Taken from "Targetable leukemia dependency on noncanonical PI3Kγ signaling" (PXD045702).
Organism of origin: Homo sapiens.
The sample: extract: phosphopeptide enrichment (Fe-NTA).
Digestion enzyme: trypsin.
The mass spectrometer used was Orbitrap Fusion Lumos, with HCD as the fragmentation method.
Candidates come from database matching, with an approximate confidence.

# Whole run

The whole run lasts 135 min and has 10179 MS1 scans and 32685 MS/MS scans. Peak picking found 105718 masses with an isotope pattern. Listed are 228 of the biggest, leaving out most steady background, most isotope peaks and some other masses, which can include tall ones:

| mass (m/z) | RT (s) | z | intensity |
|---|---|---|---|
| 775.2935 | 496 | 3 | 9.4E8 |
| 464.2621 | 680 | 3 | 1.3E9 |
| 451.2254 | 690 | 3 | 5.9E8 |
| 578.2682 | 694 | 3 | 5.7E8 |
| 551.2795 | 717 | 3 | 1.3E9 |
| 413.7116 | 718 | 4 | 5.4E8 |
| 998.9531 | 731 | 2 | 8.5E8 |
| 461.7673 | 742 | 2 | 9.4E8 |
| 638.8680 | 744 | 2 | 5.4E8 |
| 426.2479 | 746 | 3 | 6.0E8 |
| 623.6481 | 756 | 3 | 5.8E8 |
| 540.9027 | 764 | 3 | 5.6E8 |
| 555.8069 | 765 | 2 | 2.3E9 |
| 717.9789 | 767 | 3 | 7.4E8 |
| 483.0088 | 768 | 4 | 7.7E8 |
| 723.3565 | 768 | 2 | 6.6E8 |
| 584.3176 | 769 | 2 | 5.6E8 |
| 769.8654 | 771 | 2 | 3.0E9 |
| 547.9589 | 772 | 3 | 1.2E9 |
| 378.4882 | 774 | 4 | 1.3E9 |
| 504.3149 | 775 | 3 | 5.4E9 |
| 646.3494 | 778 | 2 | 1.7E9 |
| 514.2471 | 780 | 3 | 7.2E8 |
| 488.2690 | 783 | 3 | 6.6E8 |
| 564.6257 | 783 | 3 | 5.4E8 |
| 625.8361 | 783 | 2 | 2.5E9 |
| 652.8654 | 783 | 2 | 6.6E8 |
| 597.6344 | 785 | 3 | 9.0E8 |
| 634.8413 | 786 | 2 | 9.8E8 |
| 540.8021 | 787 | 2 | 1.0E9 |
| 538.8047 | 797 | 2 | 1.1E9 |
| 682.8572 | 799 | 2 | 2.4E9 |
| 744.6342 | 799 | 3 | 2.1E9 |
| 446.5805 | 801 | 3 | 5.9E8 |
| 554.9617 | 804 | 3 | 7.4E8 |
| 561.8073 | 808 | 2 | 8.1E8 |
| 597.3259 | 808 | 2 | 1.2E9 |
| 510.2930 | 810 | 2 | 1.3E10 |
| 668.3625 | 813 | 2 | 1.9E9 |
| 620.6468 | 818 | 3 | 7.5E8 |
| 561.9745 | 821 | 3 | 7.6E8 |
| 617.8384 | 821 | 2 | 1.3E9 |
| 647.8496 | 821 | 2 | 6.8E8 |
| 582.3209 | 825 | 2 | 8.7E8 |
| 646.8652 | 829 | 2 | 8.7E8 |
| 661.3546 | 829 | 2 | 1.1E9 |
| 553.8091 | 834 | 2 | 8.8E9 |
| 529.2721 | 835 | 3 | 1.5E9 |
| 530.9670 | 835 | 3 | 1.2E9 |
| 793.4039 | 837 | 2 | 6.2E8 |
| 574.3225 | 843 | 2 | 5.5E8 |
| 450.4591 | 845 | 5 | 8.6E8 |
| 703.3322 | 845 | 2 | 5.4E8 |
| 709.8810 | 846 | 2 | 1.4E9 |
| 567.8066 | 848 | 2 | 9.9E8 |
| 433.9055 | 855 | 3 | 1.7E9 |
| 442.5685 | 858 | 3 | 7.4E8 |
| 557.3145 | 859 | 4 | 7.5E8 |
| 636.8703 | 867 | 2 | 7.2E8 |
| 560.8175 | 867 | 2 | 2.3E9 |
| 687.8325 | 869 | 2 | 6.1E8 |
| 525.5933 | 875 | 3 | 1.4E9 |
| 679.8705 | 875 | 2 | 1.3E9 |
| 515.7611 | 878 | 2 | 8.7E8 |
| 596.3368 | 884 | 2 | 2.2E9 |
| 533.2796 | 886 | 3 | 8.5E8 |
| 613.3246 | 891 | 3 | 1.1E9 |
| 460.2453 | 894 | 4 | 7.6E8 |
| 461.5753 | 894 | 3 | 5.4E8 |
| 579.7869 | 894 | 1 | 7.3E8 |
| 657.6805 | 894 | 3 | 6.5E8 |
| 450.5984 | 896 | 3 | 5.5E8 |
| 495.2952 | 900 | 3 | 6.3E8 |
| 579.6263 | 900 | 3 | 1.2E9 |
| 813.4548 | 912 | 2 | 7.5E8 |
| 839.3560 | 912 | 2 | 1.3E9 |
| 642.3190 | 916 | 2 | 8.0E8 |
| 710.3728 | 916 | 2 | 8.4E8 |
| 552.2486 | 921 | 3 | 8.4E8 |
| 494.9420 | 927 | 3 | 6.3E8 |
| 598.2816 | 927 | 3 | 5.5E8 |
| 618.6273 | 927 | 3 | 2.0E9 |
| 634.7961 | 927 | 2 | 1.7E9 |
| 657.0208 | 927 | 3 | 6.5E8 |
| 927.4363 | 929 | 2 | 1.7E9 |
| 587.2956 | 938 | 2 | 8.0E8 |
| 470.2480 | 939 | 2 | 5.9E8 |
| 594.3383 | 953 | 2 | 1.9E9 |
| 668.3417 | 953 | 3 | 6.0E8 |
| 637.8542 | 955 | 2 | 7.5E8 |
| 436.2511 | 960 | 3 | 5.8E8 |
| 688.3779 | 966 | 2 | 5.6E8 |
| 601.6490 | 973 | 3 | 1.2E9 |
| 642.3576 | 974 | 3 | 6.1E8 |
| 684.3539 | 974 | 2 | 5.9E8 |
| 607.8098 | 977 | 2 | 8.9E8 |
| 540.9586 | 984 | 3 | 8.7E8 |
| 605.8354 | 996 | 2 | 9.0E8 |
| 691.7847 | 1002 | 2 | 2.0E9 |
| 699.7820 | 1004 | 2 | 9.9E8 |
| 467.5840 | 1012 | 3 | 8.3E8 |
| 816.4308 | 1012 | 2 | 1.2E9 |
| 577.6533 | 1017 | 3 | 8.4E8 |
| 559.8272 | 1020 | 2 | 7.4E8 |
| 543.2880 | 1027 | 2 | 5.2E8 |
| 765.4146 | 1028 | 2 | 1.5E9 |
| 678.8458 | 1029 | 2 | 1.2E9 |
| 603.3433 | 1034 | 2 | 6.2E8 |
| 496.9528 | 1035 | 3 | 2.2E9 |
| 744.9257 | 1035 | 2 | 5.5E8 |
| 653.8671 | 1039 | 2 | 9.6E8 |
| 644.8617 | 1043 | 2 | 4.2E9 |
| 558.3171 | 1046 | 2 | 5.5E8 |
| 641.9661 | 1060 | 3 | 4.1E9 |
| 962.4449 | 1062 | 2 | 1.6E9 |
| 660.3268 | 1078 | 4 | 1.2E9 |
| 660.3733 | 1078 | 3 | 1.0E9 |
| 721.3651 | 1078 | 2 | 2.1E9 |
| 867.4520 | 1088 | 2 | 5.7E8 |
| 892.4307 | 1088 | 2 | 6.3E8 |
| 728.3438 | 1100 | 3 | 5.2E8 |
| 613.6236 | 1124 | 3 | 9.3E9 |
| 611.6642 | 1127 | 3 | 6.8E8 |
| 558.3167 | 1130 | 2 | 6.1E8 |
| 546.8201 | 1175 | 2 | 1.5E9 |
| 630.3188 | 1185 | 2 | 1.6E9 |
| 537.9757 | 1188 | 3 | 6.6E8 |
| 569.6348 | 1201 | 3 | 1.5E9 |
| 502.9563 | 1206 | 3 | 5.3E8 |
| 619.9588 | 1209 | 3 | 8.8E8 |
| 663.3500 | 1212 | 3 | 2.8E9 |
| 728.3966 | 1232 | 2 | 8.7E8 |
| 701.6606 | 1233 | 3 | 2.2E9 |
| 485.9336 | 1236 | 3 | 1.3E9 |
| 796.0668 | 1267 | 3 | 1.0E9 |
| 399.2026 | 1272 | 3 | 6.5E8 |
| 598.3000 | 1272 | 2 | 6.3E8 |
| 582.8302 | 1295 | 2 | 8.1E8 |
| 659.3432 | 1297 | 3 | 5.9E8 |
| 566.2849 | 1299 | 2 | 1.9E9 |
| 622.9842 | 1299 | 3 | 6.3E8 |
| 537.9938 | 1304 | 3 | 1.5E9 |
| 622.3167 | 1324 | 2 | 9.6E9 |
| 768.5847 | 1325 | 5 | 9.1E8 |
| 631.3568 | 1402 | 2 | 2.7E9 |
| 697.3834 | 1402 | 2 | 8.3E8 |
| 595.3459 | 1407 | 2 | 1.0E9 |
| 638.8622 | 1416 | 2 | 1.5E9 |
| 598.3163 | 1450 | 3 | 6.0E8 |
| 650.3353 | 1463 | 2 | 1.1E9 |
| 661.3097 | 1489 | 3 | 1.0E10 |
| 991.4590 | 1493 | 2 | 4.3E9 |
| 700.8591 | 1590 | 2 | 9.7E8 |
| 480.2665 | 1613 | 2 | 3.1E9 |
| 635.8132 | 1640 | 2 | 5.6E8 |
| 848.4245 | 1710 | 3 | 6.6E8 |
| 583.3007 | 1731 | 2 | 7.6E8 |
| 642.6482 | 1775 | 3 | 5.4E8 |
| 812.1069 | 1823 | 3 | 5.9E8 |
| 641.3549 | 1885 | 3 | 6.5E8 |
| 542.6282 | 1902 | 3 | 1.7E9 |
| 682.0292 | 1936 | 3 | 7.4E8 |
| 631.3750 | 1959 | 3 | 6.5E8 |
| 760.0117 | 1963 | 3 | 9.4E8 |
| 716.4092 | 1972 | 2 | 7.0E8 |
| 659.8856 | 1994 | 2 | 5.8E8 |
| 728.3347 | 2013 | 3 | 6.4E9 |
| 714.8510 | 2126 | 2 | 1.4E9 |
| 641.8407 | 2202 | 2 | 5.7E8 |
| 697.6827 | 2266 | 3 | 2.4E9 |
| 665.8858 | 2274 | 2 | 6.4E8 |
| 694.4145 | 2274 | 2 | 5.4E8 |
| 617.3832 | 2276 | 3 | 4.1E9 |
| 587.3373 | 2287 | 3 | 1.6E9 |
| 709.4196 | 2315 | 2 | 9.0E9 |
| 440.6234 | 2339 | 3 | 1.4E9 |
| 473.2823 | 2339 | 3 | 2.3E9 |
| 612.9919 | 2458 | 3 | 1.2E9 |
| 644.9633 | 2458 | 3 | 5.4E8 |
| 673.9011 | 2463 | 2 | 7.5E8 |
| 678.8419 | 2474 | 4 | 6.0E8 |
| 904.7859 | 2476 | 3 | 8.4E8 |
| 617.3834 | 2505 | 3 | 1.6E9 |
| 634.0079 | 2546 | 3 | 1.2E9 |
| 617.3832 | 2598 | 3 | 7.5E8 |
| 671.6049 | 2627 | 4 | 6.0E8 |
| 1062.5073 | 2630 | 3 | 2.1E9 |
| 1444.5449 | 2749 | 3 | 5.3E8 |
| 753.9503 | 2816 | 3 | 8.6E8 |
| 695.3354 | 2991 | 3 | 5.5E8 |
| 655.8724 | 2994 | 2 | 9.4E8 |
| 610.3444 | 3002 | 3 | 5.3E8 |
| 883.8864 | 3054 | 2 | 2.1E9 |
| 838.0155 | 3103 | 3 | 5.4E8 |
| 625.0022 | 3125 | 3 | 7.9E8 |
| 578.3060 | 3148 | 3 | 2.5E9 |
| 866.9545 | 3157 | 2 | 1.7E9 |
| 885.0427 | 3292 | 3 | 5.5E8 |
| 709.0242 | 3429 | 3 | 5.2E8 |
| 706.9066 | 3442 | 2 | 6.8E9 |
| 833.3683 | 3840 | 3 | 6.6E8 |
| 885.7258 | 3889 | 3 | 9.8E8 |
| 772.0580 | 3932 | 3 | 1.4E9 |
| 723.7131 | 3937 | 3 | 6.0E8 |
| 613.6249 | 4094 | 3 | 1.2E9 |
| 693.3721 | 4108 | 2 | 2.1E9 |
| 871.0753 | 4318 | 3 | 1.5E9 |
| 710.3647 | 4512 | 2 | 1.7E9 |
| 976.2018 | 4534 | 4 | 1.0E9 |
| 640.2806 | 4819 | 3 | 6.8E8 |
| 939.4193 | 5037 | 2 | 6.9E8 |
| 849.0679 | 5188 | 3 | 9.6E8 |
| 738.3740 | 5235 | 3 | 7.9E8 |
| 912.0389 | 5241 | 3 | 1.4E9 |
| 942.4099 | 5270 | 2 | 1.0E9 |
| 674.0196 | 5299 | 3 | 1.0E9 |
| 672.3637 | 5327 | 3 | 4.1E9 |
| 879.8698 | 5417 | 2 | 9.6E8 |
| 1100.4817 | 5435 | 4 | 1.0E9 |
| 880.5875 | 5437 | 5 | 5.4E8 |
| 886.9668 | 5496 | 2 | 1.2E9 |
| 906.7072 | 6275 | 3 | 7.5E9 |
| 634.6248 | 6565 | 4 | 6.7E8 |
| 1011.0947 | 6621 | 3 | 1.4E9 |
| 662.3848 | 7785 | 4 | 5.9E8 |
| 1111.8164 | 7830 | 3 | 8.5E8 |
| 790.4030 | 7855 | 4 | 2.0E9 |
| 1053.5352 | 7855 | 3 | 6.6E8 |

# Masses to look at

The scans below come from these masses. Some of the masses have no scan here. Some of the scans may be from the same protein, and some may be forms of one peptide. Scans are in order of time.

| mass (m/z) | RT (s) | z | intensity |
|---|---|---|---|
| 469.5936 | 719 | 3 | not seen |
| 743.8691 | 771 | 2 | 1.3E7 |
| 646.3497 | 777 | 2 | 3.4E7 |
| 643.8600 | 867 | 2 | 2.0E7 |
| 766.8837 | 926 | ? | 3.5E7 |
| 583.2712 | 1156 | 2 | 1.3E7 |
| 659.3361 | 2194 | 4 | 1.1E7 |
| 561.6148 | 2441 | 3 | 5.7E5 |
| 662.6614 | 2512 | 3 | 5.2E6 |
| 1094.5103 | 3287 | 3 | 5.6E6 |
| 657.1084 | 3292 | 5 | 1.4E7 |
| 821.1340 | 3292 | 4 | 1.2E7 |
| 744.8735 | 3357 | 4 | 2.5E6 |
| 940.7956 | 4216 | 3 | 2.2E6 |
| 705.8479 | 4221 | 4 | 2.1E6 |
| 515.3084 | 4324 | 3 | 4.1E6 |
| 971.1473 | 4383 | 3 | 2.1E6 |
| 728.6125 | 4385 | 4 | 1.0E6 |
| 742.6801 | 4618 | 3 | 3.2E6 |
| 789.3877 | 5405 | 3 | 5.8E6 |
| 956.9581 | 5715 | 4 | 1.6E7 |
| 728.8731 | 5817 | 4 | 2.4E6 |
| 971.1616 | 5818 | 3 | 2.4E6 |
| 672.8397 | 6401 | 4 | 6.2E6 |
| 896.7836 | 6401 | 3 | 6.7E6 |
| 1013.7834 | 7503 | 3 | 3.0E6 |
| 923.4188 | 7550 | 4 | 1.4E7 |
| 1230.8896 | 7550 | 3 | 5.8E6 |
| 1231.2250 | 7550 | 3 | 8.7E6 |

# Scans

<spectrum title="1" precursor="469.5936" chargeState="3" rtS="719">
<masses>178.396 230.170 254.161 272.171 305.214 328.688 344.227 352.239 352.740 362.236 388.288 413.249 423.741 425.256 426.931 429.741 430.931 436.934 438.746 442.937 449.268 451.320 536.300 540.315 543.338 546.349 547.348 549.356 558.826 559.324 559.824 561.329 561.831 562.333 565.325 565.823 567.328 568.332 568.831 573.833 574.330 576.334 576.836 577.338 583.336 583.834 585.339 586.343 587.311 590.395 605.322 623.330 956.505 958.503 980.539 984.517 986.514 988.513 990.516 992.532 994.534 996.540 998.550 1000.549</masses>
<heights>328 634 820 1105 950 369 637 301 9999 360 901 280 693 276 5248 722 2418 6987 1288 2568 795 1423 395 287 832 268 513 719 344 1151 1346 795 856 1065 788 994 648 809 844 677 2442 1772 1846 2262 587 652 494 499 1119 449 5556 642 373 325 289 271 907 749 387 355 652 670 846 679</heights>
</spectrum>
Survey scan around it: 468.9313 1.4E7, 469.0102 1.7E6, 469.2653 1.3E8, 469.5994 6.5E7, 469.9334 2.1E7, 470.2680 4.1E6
Ion assignments: {"y1+ +K(tmtpro)": 451.32, "y3++ +PR": 352.74, "y5+ +SS(ph)": 958.50, "b1+ +(tmtpro)-G": 362.24, "b2+ +S": 449.27, "b3+ +S": 536.30, "y2-NH3+": 590.40, "y3-NH3++": 344.23, "b4-H3PO4+": 605.32, "b6-H3PO4++": 429.74, "p-H3PO4+++": 436.93, "tag ion": 305.21}
Match: (tmtpro)-GSSS(ph)PRK(tmtpro)
Match confidence: probable, 95%
Source protein: Zinc finger Ran-binding domain-containing protein 2 (ZRANB2, O95218) (or a close relative)

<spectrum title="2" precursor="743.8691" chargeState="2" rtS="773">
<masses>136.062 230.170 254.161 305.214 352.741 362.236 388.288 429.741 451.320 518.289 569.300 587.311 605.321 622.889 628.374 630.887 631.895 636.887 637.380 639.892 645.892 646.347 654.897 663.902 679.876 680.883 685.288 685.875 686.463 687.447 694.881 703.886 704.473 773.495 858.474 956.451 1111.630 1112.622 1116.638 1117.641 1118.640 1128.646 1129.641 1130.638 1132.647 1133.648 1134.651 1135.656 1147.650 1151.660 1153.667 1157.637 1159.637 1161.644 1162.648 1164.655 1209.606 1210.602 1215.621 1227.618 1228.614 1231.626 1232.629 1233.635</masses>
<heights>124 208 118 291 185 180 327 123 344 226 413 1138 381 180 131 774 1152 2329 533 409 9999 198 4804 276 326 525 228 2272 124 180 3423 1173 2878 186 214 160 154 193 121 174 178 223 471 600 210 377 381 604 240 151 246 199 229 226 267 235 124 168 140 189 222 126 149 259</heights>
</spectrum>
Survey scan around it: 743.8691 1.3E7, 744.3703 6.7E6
Ion assignments: {"y1+ +K(tmtpro)": 451.32, "y3+ +PR": 704.47, "b1+ +(tmtpro)-G": 362.24, "y3-H2O+": 686.46, "y3-NH3+": 687.45, "y4-H3PO4+": 773.50, "b3-H3PO4+": 518.29, "b4-H3PO4+": 685.29, "p-H3PO4++": 694.88, "tag ion": 305.21}
Match: (tmtpro)-GS(ph)SS(ph)PRK(tmtpro)
Match confidence: likely, 65%
Close rivals: (tmtpro)-GSS(ph)S(ph)PRK(tmtpro) (unlikely, 30%)
Same sequence; the site is what is uncertain.
Source protein: Zinc finger Ran-binding domain-containing protein 2 (ZRANB2, O95218) (or a close relative)

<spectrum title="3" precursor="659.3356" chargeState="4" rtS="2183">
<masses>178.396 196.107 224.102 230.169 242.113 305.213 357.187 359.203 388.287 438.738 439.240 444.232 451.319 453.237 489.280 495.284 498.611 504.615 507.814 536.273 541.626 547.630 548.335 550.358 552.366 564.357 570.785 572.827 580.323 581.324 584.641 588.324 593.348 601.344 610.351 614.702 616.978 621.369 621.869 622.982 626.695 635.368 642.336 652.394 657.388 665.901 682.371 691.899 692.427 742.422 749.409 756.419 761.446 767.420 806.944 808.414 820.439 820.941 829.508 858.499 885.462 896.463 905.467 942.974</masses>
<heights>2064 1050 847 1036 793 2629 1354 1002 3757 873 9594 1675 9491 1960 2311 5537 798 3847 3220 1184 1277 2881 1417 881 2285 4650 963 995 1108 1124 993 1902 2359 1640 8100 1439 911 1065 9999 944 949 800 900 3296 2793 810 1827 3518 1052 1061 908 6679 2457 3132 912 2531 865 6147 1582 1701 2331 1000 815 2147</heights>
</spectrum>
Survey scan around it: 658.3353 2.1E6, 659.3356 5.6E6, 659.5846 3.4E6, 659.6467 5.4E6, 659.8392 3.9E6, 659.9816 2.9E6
Ion assignments: {"y1+ +K(tmtpro)": 451.32, "y3+ +SN": 652.39, "y4+ +D": 767.42, "y5+ +E": 896.46, "b3++ +(tmtpro)-K(tmtpro)YN": 507.81, "b4++ +L": 564.36, "b5++ +D": 621.87, "b6++ +A": 657.39, "y2-NH3+": 548.34, "y3-NH3+": 635.37, "y4-H2O+": 749.41, "b7-H3PO4++": 691.90, "b8-H3PO4++": 756.42, "b9-H3PO4++": 820.94, "b10-H3PO4++": 885.46, "b11-H3PO4++": 942.97, "tag ion": 305.21}
Match: (tmtpro)-K(tmtpro)YNLDAS(ph)EEEDSNK(tmtpro)
Match confidence: confident, 99%
Source protein: Zinc finger Ran-binding domain-containing protein 2 (ZRANB2, O95218)

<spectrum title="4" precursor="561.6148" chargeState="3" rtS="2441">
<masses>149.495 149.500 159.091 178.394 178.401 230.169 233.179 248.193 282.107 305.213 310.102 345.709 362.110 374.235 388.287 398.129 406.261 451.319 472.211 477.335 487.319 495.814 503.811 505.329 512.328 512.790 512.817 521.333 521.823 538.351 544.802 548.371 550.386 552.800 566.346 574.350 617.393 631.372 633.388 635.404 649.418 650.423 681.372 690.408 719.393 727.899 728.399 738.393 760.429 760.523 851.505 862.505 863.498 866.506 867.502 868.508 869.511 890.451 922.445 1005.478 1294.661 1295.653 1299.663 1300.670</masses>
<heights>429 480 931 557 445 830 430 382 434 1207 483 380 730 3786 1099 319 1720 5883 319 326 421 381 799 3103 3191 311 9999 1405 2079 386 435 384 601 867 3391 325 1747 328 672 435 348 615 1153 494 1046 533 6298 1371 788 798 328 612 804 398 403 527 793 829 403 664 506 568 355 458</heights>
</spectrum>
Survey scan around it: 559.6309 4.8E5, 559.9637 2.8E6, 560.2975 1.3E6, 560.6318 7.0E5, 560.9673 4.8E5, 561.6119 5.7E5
Ion assignments: {"y1+ +K(tmtpro)": 451.32, "y2+ +D": 566.35, "y3+ +D": 681.37, "y4+ +G": 738.39, "b1+ +(tmtpro)-T": 406.26, "b2+ +V": 505.33, "b2-H2O+": 487.32, "b4-H3PO4+": 760.43, "a2+": 477.34, "imm W": 159.09, "tag ion": 305.21}
Match: (tmtpro)-TVWS(ph)SGDDK(tmtpro)
Match confidence: likely, 75%
Close rivals: (tmtpro)-TVWSS(ph)GDDK(tmtpro) (unlikely, 20%)
Same sequence; the site is what is uncertain.
Source protein: Kunitz-type protease inhibitor 2 (SPINT2, O43291)

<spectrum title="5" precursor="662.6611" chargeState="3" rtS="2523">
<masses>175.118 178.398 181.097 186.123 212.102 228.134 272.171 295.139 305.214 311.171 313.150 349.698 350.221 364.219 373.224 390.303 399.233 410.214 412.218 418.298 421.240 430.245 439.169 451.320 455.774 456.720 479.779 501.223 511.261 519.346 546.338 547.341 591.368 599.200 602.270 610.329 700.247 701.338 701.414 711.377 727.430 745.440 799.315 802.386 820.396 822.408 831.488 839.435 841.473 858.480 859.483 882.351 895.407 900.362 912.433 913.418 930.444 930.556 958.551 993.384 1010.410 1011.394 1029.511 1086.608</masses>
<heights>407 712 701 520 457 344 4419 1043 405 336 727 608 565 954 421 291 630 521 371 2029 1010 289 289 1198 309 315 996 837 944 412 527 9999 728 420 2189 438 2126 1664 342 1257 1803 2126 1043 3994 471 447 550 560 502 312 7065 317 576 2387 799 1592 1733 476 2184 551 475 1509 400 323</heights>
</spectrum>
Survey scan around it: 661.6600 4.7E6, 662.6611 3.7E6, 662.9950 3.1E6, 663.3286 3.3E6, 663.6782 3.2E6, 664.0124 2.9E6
Ion assignments: {"y1+ +R": 175.12, "y2+ +P": 272.17, "y3+ +S(ph)": 439.17, "y4+ +C(cam)": 599.20, "y5+ +T": 700.25, "y6+ +V": 799.32, "y7+ +T": 900.36, "b1+ +(tmtpro)-L": 418.30, "b2+ +E": 547.34, "b4+ +PT": 745.44, "b5+ +N": 859.48, "b6+ +V": 958.55, "b7+ +Q": 1086.61, "y4-H3PO4+": 501.22, "y5-H3PO4+": 602.27, "y6-H3PO4+": 701.34, "y7-H3PO4+": 802.39, "y7-H2O+": 882.35, "y8-H3PO4+": 930.44, "y8-H2O+": 1010.41, "y8-NH3+": 1011.39, "y9-H3PO4+": 1029.51, "b4-H2O+": 727.43, "b5-H2O+": 841.47, "a1+": 390.30, "a2+": 519.35, "a5+": 831.49, "a6+": 930.56, "internal-VQ": 228.13, "internal-PTN-H2O": 295.14, "internal-PTN": 313.15, "internal-PTNV": 412.22, "tag ion": 305.21}
Match: (tmtpro)-LEPTNVQTVTC(cam)S(ph)PR
Match confidence: confident, 99%
Source protein: Cell division control protein 6 homolog (CDC6, Q99741)

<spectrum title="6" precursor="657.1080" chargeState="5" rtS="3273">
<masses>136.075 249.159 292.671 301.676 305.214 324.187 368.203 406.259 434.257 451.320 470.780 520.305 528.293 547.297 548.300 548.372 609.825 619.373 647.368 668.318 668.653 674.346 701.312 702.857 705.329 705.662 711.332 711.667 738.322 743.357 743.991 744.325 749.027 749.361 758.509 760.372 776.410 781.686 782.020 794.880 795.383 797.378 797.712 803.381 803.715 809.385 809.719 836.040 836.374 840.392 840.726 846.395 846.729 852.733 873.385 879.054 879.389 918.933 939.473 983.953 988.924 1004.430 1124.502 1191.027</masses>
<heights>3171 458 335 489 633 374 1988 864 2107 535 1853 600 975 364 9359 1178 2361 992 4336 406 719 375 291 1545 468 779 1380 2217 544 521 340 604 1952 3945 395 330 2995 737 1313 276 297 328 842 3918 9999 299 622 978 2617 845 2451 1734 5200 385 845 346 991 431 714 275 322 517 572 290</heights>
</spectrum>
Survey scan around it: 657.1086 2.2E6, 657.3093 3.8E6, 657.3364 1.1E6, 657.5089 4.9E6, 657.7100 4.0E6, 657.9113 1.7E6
Ion assignments: {"y1+ +K(tmtpro)": 451.32, "y4++ +FGR": 406.26, "y5++ +E": 470.78, "y6++ +D": 528.29, "y7++ +Y": 609.83, "y8++ +E": 674.35, "y9++ +G": 702.86, "y10++ +D": 760.37, "y15+++": 743.99, "y16+++ +I": 781.69, "y17+++ +Y": 836.04, "y18+++ +E": 879.05, "b1+ +(tmtpro)-E": 434.26, "b2+ +N": 548.30, "b3+ +V": 647.37, "b4+ +E": 776.41, "b5+ +Y": 939.47, "y11-H3PO4++": 794.88, "b11-NH3++": 873.39, "b13-H3PO4++": 918.93, "a2+": 520.31, "a3+": 619.37, "imm Y": 136.08, "tag ion": 305.21, "y15+++ M+1": 744.33, "y16+++ M+1": 782.02, "y11-H3PO4++ M+1": 795.38, "y17+++ M+1": 836.37, "y18+++ M+1": 879.39}
Match: (tmtpro)-ENVEYIEREES(ph)DGEYDEFGRK(tmtpro)
Match confidence: confident, 99%
Source protein: Zinc finger Ran-binding domain-containing protein 2 (ZRANB2, O95218)

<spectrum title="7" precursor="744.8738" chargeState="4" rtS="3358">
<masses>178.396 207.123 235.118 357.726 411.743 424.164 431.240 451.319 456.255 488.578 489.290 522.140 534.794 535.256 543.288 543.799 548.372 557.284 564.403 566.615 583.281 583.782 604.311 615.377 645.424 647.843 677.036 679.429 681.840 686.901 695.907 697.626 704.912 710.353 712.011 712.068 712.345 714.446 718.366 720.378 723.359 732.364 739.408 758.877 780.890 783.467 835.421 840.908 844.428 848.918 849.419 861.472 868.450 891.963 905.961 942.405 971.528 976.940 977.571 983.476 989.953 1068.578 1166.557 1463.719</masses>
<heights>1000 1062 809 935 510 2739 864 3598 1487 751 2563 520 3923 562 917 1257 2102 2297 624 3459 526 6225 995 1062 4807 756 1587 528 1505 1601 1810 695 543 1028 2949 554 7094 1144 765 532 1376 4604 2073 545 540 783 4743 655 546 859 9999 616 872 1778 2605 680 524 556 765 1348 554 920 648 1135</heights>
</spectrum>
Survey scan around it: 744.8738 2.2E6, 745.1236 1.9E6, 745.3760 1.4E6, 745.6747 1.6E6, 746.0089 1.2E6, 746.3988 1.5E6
Ion assignments: {"y1+ +K(tmtpro)": 451.32, "y2+ +P": 548.37, "y3+ +P": 645.42, "y6++ +PC(cam)S(ph)": 535.26, "y7+ +P": 1166.56, "y7++": 583.78, "b5+": 861.47, "b5++": 431.24, "b9++": 681.84, "b10+ +T": 1463.72, "b10++": 732.36, "b11++ +P": 780.89, "b12++ +H": 849.42, "b12+++": 566.62, "b13++ +L": 905.96, "b13+++": 604.31, "y4-H3PO4+": 714.45, "y4-H3PO4++": 357.73, "y6-H3PO4+": 971.53, "y7-H3PO4+": 1068.58, "y7-H3PO4++": 534.79, "b10-H2O++": 723.36, "b12-NH3++": 840.91, "p-H3PO4++++": 720.38, "internal-PH-CO": 207.12, "internal-PH": 235.12, "internal-PPC(cam)S(ph)": 522.14}
Match: (tmtpro)-RLGDDNLC(cam)NTPHLPPC(cam)S(ph)PPK(tmtpro)
Match confidence: confident, 99%
Source protein: Cell division control protein 6 homolog (CDC6, Q99741)

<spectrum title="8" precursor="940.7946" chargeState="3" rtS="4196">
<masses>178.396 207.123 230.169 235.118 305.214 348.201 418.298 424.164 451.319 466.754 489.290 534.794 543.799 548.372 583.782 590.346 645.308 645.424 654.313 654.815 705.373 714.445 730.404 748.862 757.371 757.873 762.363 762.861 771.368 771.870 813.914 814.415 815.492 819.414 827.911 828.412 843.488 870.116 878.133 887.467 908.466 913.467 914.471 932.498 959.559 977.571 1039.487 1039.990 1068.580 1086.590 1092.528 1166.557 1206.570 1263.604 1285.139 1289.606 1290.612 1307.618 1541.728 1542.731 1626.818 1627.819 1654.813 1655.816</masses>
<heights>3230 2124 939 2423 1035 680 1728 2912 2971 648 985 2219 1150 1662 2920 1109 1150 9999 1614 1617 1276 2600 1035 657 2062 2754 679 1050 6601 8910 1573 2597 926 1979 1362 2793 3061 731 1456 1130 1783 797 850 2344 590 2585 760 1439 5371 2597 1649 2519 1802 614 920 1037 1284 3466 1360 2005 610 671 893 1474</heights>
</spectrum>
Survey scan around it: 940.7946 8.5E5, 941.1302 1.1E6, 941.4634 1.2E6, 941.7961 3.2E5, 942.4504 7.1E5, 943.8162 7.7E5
Compared with scan 7, the neutral mass is about 156.10 Da lighter. Shared peaks include scan 7's y1+, y2+, y3+, y7+ and y7++. Shifted by that mass, divided by the ion's charge: that scan's b5+ to 705.37 (b4+ here), b10+ to 1307.62 (b9+ here), b12++ to 771.37 (b11++ here), b13++ to 827.91 (b12++ here).
Ion assignments: {"y1+ +K(tmtpro)": 451.32, "y2+ +P": 548.37, "y3+ +P": 645.42, "y7+": 1166.56, "y7++": 583.78, "b1+ +(tmtpro)-L": 418.30, "b3+ +GD": 590.35, "b4+ +D": 705.37, "b5+ +N": 819.41, "b6+ +L": 932.50, "b7+ +C(cam)": 1092.53, "b8+ +N": 1206.57, "b9+ +T": 1307.62, "b11+ +PH": 1541.73, "b11++": 771.37, "b12+ +L": 1654.81, "b12++": 827.91, "y4-H3PO4+": 714.45, "y7-H3PO4+": 1068.58, "y7-H3PO4++": 534.79, "y10-NH3++": 748.86, "b9-H2O+": 1289.61, "b11-H2O++": 762.36, "b11-NH3++": 762.86, "b16-H3PO4++": 1039.49, "a12+": 1626.82, "internal-PH-CO": 207.12, "internal-PH": 235.12, "internal-PHL": 348.20, "tag ion": 305.21, "b11++ M+1": 771.87, "b16-H3PO4++ M+1": 1039.99, "b9-H2O+ M+1": 1290.61, "b11+ M+1": 1542.73, "a12+ M+1": 1627.82, "b12+ M+1": 1655.82}
Match: (tmtpro)-LGDDNLC(cam)NTPHLPPC(cam)S(ph)PPK(tmtpro)
Match confidence: confident, 99%
Source protein: Cell division control protein 6 homolog (CDC6, Q99741)

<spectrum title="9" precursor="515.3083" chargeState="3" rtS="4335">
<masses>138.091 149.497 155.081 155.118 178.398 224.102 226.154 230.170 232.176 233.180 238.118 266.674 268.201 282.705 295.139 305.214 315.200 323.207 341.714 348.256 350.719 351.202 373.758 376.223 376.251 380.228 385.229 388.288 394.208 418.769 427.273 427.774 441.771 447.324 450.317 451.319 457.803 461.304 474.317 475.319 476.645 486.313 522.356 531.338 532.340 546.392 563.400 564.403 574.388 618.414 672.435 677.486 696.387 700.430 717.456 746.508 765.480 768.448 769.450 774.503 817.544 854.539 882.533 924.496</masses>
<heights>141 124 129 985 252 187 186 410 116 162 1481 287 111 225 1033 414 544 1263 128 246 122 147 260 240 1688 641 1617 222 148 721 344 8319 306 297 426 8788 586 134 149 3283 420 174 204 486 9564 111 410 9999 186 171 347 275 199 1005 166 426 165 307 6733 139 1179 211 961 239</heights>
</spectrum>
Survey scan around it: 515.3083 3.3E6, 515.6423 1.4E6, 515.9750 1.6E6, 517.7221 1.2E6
Ion assignments: {"y1+ +K(tmtpro)": 451.32, "y2+ +L": 564.40, "y2++": 282.71, "y3+ +I": 677.49, "b1+ +(tmtpro)-A": 376.25, "b2+ +V": 475.32, "b3+ +G": 532.34, "b5+ +PA": 700.43, "y2-H2O+": 546.39, "y4-H3PO4+": 746.51, "y4-H3PO4++": 373.76, "y5-H3PO4+": 817.54, "y6-H3PO4++": 457.80, "y7-H3PO4++": 486.31, "b6-H3PO4+": 769.45, "b7-H3PO4+": 882.53, "a1+": 348.26, "a2+": 447.32, "a5+": 672.44, "internal-GP": 155.08, "tag ion": 305.21}
Match: (tmtpro)-AVGPAS(ph)ILK(tmtpro)
Match confidence: confident, 99%
Source protein: Zinc finger Ran-binding domain-containing protein 2 (ZRANB2, O95218)

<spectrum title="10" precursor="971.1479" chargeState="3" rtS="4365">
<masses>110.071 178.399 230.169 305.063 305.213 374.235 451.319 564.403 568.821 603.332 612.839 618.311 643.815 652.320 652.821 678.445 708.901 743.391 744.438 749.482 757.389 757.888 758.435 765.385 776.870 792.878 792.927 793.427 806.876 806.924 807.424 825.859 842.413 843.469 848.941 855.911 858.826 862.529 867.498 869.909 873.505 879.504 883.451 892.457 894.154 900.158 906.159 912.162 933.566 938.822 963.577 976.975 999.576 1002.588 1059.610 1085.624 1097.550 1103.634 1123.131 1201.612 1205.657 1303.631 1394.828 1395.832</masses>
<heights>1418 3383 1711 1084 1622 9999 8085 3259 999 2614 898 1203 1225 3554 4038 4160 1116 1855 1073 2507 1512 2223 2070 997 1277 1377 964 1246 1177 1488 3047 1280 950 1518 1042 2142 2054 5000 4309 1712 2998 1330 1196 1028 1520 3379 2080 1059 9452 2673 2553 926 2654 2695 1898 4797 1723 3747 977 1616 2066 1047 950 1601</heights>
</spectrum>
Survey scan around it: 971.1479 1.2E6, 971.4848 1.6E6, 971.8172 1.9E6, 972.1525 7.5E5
Ion assignments: {"y1+ +K(tmtpro)": 451.32, "y2+ +L": 564.40, "y3+ +N": 678.45, "y4+ +A": 749.48, "y6+ +PS": 933.57, "y8+ +TS(ph)": 1201.61, "b7+": 1097.55, "b12++": 855.91, "y7-H3PO4+": 1002.59, "y8-H3PO4+": 1103.63, "b4-H2O+": 765.39, "b7-H3PO4+": 999.58, "b8-H3PO4++": 568.82, "b9-H3PO4+": 1303.63, "b9-H3PO4++": 652.32, "b11-H3PO4++": 757.39, "b12-H3PO4++": 806.92, "imm H": 110.07, "tag ion": 305.21, "b9-H3PO4++ M+1": 652.82, "b11-H3PO4++ M+1": 757.89}
Match: (tmtpro)-S(ph)PTLSQVHS(ph)PLVTS(ph)PSANLK(tmtpro)
Match confidence: confident, 98%
Source protein: B-cell CLL/lymphoma 9-like protein (BCL9L, Q86UU0)

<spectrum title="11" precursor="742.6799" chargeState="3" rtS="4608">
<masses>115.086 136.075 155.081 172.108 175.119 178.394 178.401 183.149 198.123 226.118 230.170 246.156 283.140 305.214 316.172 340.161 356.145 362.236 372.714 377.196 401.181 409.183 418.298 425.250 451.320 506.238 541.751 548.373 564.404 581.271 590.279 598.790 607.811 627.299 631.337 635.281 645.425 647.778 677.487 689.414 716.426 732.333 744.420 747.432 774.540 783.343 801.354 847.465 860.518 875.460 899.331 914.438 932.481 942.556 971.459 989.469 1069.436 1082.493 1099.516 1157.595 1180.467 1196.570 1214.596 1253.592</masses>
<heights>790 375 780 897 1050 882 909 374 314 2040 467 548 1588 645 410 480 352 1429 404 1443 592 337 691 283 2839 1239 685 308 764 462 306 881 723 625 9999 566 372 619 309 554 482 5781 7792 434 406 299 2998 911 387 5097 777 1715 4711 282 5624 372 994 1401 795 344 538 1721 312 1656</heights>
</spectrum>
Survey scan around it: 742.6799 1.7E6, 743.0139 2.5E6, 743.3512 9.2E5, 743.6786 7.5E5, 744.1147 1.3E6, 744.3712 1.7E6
Ion assignments: {"y1+ +R": 175.12, "y2+ +A": 246.16, "y3+ +M": 377.20, "y4+ +E": 506.24, "y5+ +E": 635.28, "y6+ +P": 732.33, "y7+ +S(ph)": 899.33, "y9+ +GL": 1069.44, "y11++ +PQ": 647.78, "b1+ +(tmtpro)-G": 362.24, "b4+ +PGD": 631.34, "b5+ +L": 744.42, "b6+ +M": 875.46, "b7+ +G": 932.48, "b9+ +PQ": 1157.60, "y7-H3PO4+": 801.35, "y7-H3PO4++": 401.18, "y8-H3PO4+": 914.44, "y9-H3PO4+": 971.46, "y10-H3PO4+": 1099.52, "y10-NH3+": 1180.47, "y11-H3PO4+": 1196.57, "y11-H3PO4++": 598.79, "y12-H3PO4+": 1253.59, "y12-H3PO4++": 627.30, "a5+": 716.43, "a6+": 847.47, "internal-PG": 155.08, "internal-PQ-CO": 198.12, "internal-PQ": 226.12, "internal-GPQ": 283.14, "internal-GPQG": 340.16, "internal-PEE": 356.15, "tag ion": 305.21}
Match: (tmtpro)-GPGDLMGPQGLS(ph)PEEMAR
Match confidence: confident, 99%
Source protein: B-cell CLL/lymphoma 9-like protein (BCL9L, Q86UU0)

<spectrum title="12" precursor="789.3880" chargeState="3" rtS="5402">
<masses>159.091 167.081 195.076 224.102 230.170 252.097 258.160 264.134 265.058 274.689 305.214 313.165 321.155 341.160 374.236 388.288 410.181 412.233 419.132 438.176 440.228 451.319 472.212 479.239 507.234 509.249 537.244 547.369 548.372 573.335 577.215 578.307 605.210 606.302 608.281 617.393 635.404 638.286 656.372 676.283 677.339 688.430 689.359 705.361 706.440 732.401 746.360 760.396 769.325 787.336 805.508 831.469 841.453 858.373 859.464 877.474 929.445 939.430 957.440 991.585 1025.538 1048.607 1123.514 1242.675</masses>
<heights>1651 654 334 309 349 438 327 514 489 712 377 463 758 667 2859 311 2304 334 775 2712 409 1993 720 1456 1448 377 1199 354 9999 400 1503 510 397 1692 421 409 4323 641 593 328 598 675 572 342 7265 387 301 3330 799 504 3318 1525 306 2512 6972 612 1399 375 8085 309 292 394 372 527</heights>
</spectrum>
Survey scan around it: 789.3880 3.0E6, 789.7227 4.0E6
Ion assignments: {"y1+ +K(tmtpro)": 451.32, "y2+ +P": 548.37, "y2++": 274.69, "y3+ +S": 635.40, "y4+ +A": 706.44, "y5+ +V": 805.51, "y6+ +W": 991.59, "y7+ +G": 1048.61, "y8++ +P": 573.34, "y10++ +PS(ph)": 705.36, "b1+ +(tmtpro)-S(ph)": 472.21, "b4+ +PSM": 787.34, "b5+ +A": 858.37, "b6+ +V": 957.44, "y3-H2O+": 617.39, "y4-H2O+": 688.43, "y10-H3PO4++": 656.37, "b3-H2O+": 638.29, "b4-H3PO4+": 689.36, "b4-H2O+": 769.33, "b5-H3PO4+": 760.40, "b6-H3PO4+": 859.46, "b6-H2O+": 939.43, "b8-H3PO4+": 1123.51, "a6+": 929.45, "internal-PS(ph)": 265.06, "internal-PGW": 341.16, "internal-PS(ph)PG": 419.13, "internal-PGWV": 440.23, "internal-PS(ph)PGW": 605.21, "imm W": 159.09, "tag ion": 305.21}
Match: (tmtpro)-S(ph)PSMAVPS(ph)PGWVASPK(tmtpro)
Match confidence: confident, 99%
Source protein: B-cell CLL/lymphoma 9-like protein (BCL9L, Q86UU0)

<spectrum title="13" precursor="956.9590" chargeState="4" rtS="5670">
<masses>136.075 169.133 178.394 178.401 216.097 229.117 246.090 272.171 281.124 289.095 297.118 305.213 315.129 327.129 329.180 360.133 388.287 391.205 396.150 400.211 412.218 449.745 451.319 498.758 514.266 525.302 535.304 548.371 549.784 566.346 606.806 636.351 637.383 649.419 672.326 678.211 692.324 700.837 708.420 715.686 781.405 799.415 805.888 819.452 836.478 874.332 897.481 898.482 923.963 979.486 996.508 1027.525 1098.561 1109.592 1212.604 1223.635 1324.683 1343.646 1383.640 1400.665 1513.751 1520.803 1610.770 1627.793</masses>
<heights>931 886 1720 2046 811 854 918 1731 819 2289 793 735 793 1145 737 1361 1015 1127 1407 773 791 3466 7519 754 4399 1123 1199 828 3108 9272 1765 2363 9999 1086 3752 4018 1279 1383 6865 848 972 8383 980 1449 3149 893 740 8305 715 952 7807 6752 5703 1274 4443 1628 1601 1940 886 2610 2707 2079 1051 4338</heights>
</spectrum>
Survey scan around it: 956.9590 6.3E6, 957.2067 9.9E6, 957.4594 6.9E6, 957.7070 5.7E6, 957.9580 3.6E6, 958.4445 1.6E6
Ion assignments: {"y1+ +K(tmtpro)": 451.32, "y2+ +D": 566.35, "y3+ +A": 637.38, "y4+ +A": 708.42, "y5+ +Q": 836.48, "y6+ +C(cam)": 996.51, "y6++": 498.76, "y7+ +I": 1109.59, "y8+ +N": 1223.64, "y9+ +T": 1324.68, "y11+ +PV": 1520.80, "y14++ +PND": 923.96, "b2+ +(tmtpro)-TE": 535.30, "b3+ +T": 636.35, "b4+ +Y": 799.42, "b5+ +V": 898.48, "b6+ +E": 1027.53, "b7+ +A": 1098.56, "b8+ +N": 1212.60, "b9+ +M": 1343.65, "b10+ +G": 1400.67, "b11+ +L": 1513.75, "b12+ +N": 1627.79, "y5-NH3+": 819.45, "y6-NH3+": 979.49, "b4-H2O+": 781.41, "b10-NH3+": 1383.64, "b12-NH3+": 1610.77, "internal-TN": 216.10, "internal-VE": 229.12, "internal-NM": 246.09, "internal-C(cam)Q": 289.10, "internal-EAN-H2O": 297.12, "internal-EAN": 315.13, "internal-PND": 327.13, "internal-TNI": 329.18, "internal-C(cam)QA": 360.13, "internal-LNPS": 412.22, "internal-PVTNI": 525.30, "internal-PSS(ph)PND": 678.21, "imm Y": 136.08, "tag ion": 305.21}
Match: (tmtpro)-TETYVEANMGLNPSS(ph)PNDPVTNIC(cam)QAADK(tmtpro)
Match confidence: likely, 80%
Close rivals: (tmtpro)-TETYVEANMGLNPS(ph)SPNDPVTNIC(cam)QAADK(tmtpro) (unlikely, 15%)
Same sequence; the site is what is uncertain.
Source protein: Retinoic acid receptor RXR-alpha (RXRA, P19793)

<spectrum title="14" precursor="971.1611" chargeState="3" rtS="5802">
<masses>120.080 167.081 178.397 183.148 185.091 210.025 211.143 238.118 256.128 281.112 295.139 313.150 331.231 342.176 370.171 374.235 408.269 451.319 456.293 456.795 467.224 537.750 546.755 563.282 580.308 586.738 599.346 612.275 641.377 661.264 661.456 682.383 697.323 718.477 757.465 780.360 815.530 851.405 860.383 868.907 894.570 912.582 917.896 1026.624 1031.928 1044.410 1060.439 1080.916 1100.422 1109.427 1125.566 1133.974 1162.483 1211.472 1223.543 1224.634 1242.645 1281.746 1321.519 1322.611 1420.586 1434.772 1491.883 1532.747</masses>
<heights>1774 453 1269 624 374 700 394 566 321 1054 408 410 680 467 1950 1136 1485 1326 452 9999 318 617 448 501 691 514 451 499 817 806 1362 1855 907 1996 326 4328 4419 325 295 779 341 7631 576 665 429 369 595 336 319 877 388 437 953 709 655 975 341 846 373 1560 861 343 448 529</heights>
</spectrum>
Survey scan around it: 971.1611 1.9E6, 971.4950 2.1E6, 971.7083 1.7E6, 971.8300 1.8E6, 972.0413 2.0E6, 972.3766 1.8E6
Ion assignments: {"y1+ +K(tmtpro)": 451.32, "y3+ +PL": 661.46, "y3++": 331.23, "y4+ +G": 718.48, "y5+ +P": 815.53, "y5++": 408.27, "y6+ +P": 912.58, "y6++": 456.80, "y7+ +N": 1026.62, "y10+ +PSA": 1281.75, "y10++": 641.38, "y12+ +PL": 1491.88, "b3+ +(tmtpro)-S(ph)PQ": 697.32, "b8+": 1321.52, "b9+ +V": 1420.59, "b3-H3PO4+": 599.35, "b4-H3PO4+": 780.36, "b6-H2O+": 1044.41, "b8-H3PO4+": 1223.54, "b9-H3PO4+": 1322.61, "b11-H3PO4+": 1532.75, "internal-PS-H2O": 167.08, "internal-PL-CO": 183.15, "internal-PS": 185.09, "internal-PL": 211.14, "internal-PSA-H2O": 238.12, "internal-PSA": 256.13, "internal-PSQ-H2O": 295.14, "internal-PSQ": 313.15, "internal-PSAN": 370.17, "internal-PSANP": 467.22, "internal-PLPSAN": 580.31}
Match: (tmtpro)-S(ph)PQT(ph)PSQMVPLPSANPPGPLK(tmtpro)
Match confidence: confident, 98%
Source protein: B-cell CLL/lymphoma 9-like protein (BCL9L, Q86UU0)

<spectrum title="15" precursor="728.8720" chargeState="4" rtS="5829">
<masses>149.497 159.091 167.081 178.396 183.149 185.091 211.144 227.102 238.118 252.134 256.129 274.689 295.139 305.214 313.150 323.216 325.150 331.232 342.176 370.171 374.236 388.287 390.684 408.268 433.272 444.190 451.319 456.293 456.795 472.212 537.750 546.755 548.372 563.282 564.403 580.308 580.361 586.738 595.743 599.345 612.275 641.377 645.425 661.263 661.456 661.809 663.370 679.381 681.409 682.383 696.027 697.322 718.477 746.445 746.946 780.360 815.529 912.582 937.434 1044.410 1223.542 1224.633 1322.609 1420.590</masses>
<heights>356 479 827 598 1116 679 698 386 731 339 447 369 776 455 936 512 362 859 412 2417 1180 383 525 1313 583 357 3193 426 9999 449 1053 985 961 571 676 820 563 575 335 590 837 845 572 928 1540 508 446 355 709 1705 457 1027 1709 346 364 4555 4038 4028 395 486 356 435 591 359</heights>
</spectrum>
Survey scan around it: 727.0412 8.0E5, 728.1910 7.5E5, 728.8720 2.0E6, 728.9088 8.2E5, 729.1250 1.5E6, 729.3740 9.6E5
Ion assignments: {"y1+ +K(tmtpro)": 451.32, "y2+ +L": 564.40, "y3+ +P": 661.46, "y3++": 331.23, "y4+ +G": 718.48, "y5+ +P": 815.53, "y5++": 408.27, "y6+ +P": 912.58, "y6++": 456.80, "y10++": 641.38, "y12++ +PL": 746.45, "b1+ +(tmtpro)-S(ph)": 472.21, "b3+ +PQ": 697.32, "b9+": 1420.59, "b3-H3PO4+": 599.35, "b4-H3PO4+": 780.36, "b6-H2O+": 1044.41, "b8-H3PO4+": 1223.54, "b9-H3PO4+": 1322.61, "internal-PS-H2O": 167.08, "internal-PL-CO": 183.15, "internal-PS": 185.09, "internal-PL": 211.14, "internal-PSA-H2O": 238.12, "internal-PPG": 252.13, "internal-PSA": 256.13, "internal-PSQ-H2O": 295.14, "internal-PSQ": 313.15, "internal-PSAN": 370.17, "internal-PSQM": 444.19, "internal-PLPSAN": 580.31, "tag ion": 305.21, "y12++ M+1": 746.95}
Match: (tmtpro)-S(ph)PQT(ph)PSQMVPLPSANPPGPLK(tmtpro) as its M+1 isotope
Match confidence: confident, 99%
Source protein: B-cell CLL/lymphoma 9-like protein (BCL9L, Q86UU0)

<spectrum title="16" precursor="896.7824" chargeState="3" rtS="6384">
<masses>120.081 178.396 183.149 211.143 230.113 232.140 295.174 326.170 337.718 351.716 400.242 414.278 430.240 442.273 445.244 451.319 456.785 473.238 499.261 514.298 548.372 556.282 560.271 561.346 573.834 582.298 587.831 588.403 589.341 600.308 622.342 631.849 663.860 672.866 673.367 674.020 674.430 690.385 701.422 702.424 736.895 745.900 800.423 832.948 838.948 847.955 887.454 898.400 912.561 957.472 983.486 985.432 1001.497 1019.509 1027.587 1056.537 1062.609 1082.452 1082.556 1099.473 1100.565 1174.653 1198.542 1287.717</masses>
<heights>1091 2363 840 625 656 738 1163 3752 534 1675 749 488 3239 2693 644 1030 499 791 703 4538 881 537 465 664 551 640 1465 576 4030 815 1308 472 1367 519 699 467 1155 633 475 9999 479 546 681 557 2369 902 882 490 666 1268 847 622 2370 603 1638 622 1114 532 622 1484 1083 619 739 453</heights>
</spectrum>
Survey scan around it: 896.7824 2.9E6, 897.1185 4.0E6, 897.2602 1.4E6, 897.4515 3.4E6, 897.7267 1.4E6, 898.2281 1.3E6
Ion assignments: {"y2+ +GR": 232.14, "y4+ +PT": 430.24, "y8+": 898.40, "y9+ +S": 985.43, "y10+ +N": 1099.47, "y11+ +V": 1198.54, "b1+ +(tmtpro)-H": 442.27, "b2+ +F": 589.34, "b2++": 295.17, "b3+ +L": 702.42, "b3++": 351.72, "b4++ +P": 400.24, "b5+ +L": 912.56, "b5++": 456.79, "b6+ +D": 1027.59, "b6++": 514.30, "b7+ +F": 1174.65, "b7++": 587.83, "b10++ +STQ": 745.90, "y5-H3PO4+": 499.26, "y6-H3PO4+": 600.31, "y8-H3PO4+": 800.42, "y9-H3PO4+": 887.45, "y10-H3PO4+": 1001.50, "y10-NH3+": 1082.45, "y11-H3PO4+": 1100.57, "b8-H2O++": 622.34, "b9-H2O++": 672.87, "b10-H2O++": 736.90, "a1+": 414.28, "a2+": 561.35, "a3+": 674.43, "internal-LP-CO": 183.15, "internal-LP": 211.14, "internal-TQ": 230.11, "internal-PLD": 326.17, "internal-PLDF": 473.24, "internal-PLDFS": 560.27, "imm F": 120.08, "b9-H2O++ M+1": 673.37}
Match: (tmtpro)-HFLPLDFSTQVNSSLTS(ph)PTGR
Match confidence: probable, 95%
Source protein: Retinoic acid receptor RXR-alpha (RXRA, P19793)

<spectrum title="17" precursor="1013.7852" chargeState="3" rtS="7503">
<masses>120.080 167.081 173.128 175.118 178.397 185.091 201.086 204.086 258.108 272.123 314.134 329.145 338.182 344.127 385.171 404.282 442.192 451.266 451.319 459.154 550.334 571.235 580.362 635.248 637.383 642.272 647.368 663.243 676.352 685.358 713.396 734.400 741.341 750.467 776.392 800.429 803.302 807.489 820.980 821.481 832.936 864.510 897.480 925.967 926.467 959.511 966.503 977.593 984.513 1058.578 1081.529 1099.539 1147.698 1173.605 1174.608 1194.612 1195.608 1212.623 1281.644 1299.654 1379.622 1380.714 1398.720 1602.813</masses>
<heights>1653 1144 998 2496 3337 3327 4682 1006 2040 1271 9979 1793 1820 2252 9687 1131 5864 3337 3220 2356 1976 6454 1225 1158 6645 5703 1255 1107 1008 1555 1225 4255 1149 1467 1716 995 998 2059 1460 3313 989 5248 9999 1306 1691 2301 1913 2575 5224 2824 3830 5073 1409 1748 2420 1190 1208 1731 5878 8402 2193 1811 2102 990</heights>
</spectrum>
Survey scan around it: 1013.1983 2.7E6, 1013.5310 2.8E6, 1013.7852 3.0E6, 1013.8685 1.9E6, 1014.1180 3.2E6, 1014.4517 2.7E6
Ion assignments: {"y1+ +R": 175.12, "y2+ +Y": 338.18, "y3+ +L": 451.27, "y4+ +V": 550.33, "y5+ +Y": 713.40, "y6+ +S": 800.43, "y7+ +P": 897.48, "y8+ +S": 984.51, "y9+ +D": 1099.54, "y10+ +L": 1212.62, "y11+ +S": 1299.65, "y12+ +V": 1398.72, "y14+ +GF": 1602.81, "b2+ +(ac)-AA": 185.09, "b3+ +E": 314.13, "b4+ +A": 385.17, "b5+ +G": 442.19, "b6+ +E": 571.24, "b7+ +A": 642.27, "b8+ +V": 741.34, "y8-H2O+": 966.50, "y9-H2O+": 1081.53, "y10-H2O+": 1194.61, "y11-H2O+": 1281.64, "y12-H2O+": 1380.71, "b2-H2O+": 167.08, "internal-AE": 201.09, "internal-EAG": 258.11, "internal-AEA": 272.12, "internal-AEAG": 329.15, "internal-PMD": 344.13, "internal-PMDD": 459.15, "internal-PMDDGF": 663.24, "imm F": 120.08, "y10-H2O+ M+1": 1195.61}
Match: (ac)-AAEAGEAVAS(ph)PMDDGFVSLDSPSYVLYR
Match confidence: probable, 95%
Source protein: Protein farnesyltransferase/geranylgeranyltransferase type-1 subunit alpha (FNTA, P49354)

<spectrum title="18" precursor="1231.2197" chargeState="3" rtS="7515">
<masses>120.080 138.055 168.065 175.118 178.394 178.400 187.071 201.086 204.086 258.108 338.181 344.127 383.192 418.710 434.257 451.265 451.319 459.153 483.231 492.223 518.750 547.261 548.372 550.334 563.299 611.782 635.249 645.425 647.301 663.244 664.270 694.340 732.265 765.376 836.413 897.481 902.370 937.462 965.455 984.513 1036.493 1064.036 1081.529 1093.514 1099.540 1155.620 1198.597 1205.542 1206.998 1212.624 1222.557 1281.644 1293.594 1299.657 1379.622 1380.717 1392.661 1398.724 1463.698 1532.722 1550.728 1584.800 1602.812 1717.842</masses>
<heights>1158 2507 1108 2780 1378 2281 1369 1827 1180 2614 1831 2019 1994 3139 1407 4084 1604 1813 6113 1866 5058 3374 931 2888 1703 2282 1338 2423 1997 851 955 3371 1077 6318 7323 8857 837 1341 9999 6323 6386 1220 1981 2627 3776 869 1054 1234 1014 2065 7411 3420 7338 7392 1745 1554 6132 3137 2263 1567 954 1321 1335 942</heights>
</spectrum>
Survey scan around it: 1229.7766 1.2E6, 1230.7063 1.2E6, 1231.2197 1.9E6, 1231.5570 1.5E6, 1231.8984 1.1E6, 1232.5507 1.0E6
Ion assignments: {"y1+ +R": 175.12, "y2+ +Y": 338.18, "y3+ +L": 451.27, "y4+ +V": 550.33, "y7+ +PSY": 897.48, "y8+ +S": 984.51, "y9+ +D": 1099.54, "y10+ +L": 1212.62, "y11+ +S": 1299.66, "y12+ +V": 1398.72, "y14+ +GF": 1602.81, "y15+ +D": 1717.84, "b1+ +(tmtpro)-E": 434.26, "b2+ +E": 563.30, "b3+ +M": 694.34, "b4+ +A": 765.38, "b5+ +A": 836.41, "b6+ +E": 965.46, "b7+ +A": 1036.49, "b8+ +G": 1093.51, "b9+ +E": 1222.56, "b10+ +A": 1293.59, "b11+ +V": 1392.66, "b12+ +A": 1463.70, "y9-H2O+": 1081.53, "y11-H2O+": 1281.64, "y12-H2O+": 1380.72, "y14-H2O+": 1584.80, "b13-H3PO4+": 1532.72, "a6+": 937.46, "internal-GE": 187.07, "internal-AE": 201.09, "internal-EAG": 258.11, "internal-PMD": 344.13, "internal-PMDD": 459.15, "internal-PMDDGF": 663.24, "imm F": 120.08}
Match: (tmtpro)-EEMAAEAGEAVAS(ph)PMDDGFVSLDSPSYVLYR as its M+1 isotope
Match confidence: probable, 85%
Close rivals: (tmtpro)-EEMAAEAGEAVASPMDDGFVS(ph)LDSPSYVLYR as its M+1 isotope (unlikely, 15%)
Same sequence; the site is what is uncertain.
Source protein: Protein farnesyltransferase/geranylgeranyltransferase type-1 subunit alpha (FNTA, P49354)

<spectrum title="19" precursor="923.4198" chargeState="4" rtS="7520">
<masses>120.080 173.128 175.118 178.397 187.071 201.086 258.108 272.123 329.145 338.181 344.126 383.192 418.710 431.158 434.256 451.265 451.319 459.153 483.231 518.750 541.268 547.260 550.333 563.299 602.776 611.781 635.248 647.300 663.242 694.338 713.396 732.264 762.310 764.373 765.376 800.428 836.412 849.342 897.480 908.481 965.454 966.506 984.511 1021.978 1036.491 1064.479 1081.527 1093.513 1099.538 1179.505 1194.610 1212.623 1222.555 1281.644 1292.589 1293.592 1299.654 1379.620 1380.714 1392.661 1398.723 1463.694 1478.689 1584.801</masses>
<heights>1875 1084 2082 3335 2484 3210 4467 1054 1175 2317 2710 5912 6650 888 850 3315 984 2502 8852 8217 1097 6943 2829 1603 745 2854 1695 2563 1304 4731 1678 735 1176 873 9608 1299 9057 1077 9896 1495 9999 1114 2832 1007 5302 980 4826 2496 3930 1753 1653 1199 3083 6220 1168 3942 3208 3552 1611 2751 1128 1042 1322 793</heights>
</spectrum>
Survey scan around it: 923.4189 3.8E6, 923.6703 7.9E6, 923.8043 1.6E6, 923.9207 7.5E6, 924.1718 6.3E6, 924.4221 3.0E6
Compared with scan 17, the neutral mass is about 651.32 Da heavier. Recurring here: scan 17's y1+, y2+, y3+, y4+, y5+, y6+ and y7+. Moved by the same mass: scan 17's b2+ to 836.41 (b5+ here), b3+ to 965.45 (b6+ here), b4+ to 1036.49 (b7+ here), b5+ to 1093.51 (b8+ here), b6+ to 1222.56 (b9+ here).
Ion assignments: {"y1+ +R": 175.12, "y2+ +Y": 338.18, "y3+ +L": 451.27, "y4+ +V": 550.33, "y5+ +Y": 713.40, "y6+ +S": 800.43, "y7+ +P": 897.48, "y8+ +S(ph)": 1064.48, "y9+ +D": 1179.51, "y10+ +L": 1292.59, "y11+ +S": 1379.62, "y12+ +V": 1478.69, "b1+ +(tmtpro)-E": 434.26, "b2+ +E": 563.30, "b3+ +M": 694.34, "b4+ +A": 765.38, "b5+ +A": 836.41, "b6+ +E": 965.45, "b7+ +A": 1036.49, "b8+ +G": 1093.51, "b9+ +E": 1222.56, "b10+ +A": 1293.59, "b11+ +V": 1392.66, "b12+ +A": 1463.69, "y8-H3PO4+": 966.51, "y9-H3PO4+": 1081.53, "y9-H3PO4++": 541.27, "y10-H3PO4+": 1194.61, "y11-H3PO4+": 1281.64, "y12-H3PO4+": 1380.71, "y14-H3PO4+": 1584.80, "y18-H3PO4++": 1021.98, "internal-GE": 187.07, "internal-AE": 201.09, "internal-EAG": 258.11, "internal-AAE": 272.12, "internal-AEAG": 329.15, "internal-PMD": 344.13, "internal-SPMD": 431.16, "internal-PMDD": 459.15, "internal-PMDDGF": 663.24, "imm F": 120.08}
Match: (tmtpro)-EEMAAEAGEAVASPMDDGFVSLDS(ph)PSYVLYR
Match confidence: confident, 99%
Source protein: Protein farnesyltransferase/geranylgeranyltransferase type-1 subunit alpha (FNTA, P49354)

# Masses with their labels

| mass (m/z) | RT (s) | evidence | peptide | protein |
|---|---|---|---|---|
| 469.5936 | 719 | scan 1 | (tmtpro)-GSSS(ph)PRK(tmtpro) | ZRANB2 (or a close relative) |
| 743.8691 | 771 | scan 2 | (tmtpro)-GS(ph)SS(ph)PRK(tmtpro) (site uncertain) | ZRANB2 (or a close relative) |
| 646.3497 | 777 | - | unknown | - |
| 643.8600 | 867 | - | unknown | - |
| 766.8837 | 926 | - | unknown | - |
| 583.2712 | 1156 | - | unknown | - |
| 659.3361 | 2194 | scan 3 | (tmtpro)-K(tmtpro)YNLDAS(ph)EEEDSNK(tmtpro) | ZRANB2 |
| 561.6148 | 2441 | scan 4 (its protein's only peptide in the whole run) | (tmtpro)-TVWS(ph)SGDDK(tmtpro) (site uncertain) | SPINT2 (rests on one peptide) |
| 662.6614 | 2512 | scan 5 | (tmtpro)-LEPTNVQTVTC(cam)S(ph)PR | CDC6 |
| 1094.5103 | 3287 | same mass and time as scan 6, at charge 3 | (tmtpro)-ENVEYIEREES(ph)DGEYDEFGRK(tmtpro) | ZRANB2 |
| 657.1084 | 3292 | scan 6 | (tmtpro)-ENVEYIEREES(ph)DGEYDEFGRK(tmtpro) | ZRANB2 |
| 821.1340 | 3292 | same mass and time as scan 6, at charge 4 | (tmtpro)-ENVEYIEREES(ph)DGEYDEFGRK(tmtpro) | ZRANB2 |
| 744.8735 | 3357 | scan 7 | (tmtpro)-RLGDDNLC(cam)NTPHLPPC(cam)S(ph)PPK(tmtpro) | CDC6 |
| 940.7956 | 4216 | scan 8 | (tmtpro)-LGDDNLC(cam)NTPHLPPC(cam)S(ph)PPK(tmtpro) | CDC6 |
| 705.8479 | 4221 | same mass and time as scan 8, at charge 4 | (tmtpro)-LGDDNLC(cam)NTPHLPPC(cam)S(ph)PPK(tmtpro) | CDC6 |
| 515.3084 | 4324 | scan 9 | (tmtpro)-AVGPAS(ph)ILK(tmtpro) | ZRANB2 |
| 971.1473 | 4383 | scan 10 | (tmtpro)-S(ph)PTLSQVHS(ph)PLVTS(ph)PSANLK(tmtpro) | BCL9L |
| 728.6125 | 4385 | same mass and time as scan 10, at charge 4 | (tmtpro)-S(ph)PTLSQVHS(ph)PLVTS(ph)PSANLK(tmtpro) | BCL9L |
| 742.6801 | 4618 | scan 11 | (tmtpro)-GPGDLMGPQGLS(ph)PEEMAR | BCL9L |
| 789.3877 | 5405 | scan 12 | (tmtpro)-S(ph)PSMAVPS(ph)PGWVASPK(tmtpro) | BCL9L |
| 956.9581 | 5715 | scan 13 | (tmtpro)-TETYVEANMGLNPSS(ph)PNDPVTNIC(cam)QAADK(tmtpro) (site uncertain) | RXRA |
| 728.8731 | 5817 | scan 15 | (tmtpro)-S(ph)PQT(ph)PSQMVPLPSANPPGPLK(tmtpro) as its M+1 isotope | BCL9L |
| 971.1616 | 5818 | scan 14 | (tmtpro)-S(ph)PQT(ph)PSQMVPLPSANPPGPLK(tmtpro) | BCL9L |
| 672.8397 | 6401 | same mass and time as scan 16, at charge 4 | (tmtpro)-HFLPLDFSTQVNSSLTS(ph)PTGR | RXRA |
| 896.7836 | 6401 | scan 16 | (tmtpro)-HFLPLDFSTQVNSSLTS(ph)PTGR | RXRA |
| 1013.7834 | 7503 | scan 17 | (ac)-AAEAGEAVAS(ph)PMDDGFVSLDSPSYVLYR | FNTA |
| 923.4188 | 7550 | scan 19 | (tmtpro)-EEMAAEAGEAVASPMDDGFVSLDS(ph)PSYVLYR | FNTA |
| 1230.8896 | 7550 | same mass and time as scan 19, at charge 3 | (tmtpro)-EEMAAEAGEAVASPMDDGFVSLDS(ph)PSYVLYR | FNTA |
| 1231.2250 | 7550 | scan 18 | (tmtpro)-EEMAAEAGEAVAS(ph)PMDDGFVSLDSPSYVLYR as its M+1 isotope (site uncertain) | FNTA |

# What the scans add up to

- Scans 1, 2, 3, 6 and 9: 4 peptides of Zinc finger Ran-binding domain-containing protein 2 (ZRANB2, O95218). These scans cover residues 110-130, 138-146, 182-195 and 265-271 of its 330 residues. 1 of the peptides could also come from a close relative.
- Scans 5, 7 and 8: 3 peptides of Cell division control protein 6 homolog (CDC6, Q99741). These scans cover residues 34-47 and 58-77 of its 560 residues.
- Scans 10, 11, 12, 14 and 15: 4 peptides of B-cell CLL/lymphoma 9-like protein (BCL9L, Q86UU0). These scans cover residues 802-819, 934-974 and 997-1012 of its 1499 residues.
- Scans 13 and 16: 2 peptides of Retinoic acid receptor RXR-alpha (RXRA, P19793). These scans cover residues 5-25 and 246-274 of its 462 residues.
- Scans 17, 18 and 19: 2 peptides of Protein farnesyltransferase/geranylgeranyltransferase type-1 subunit alpha (FNTA, P49354). These scans cover residues 37-67 of its 379 residues.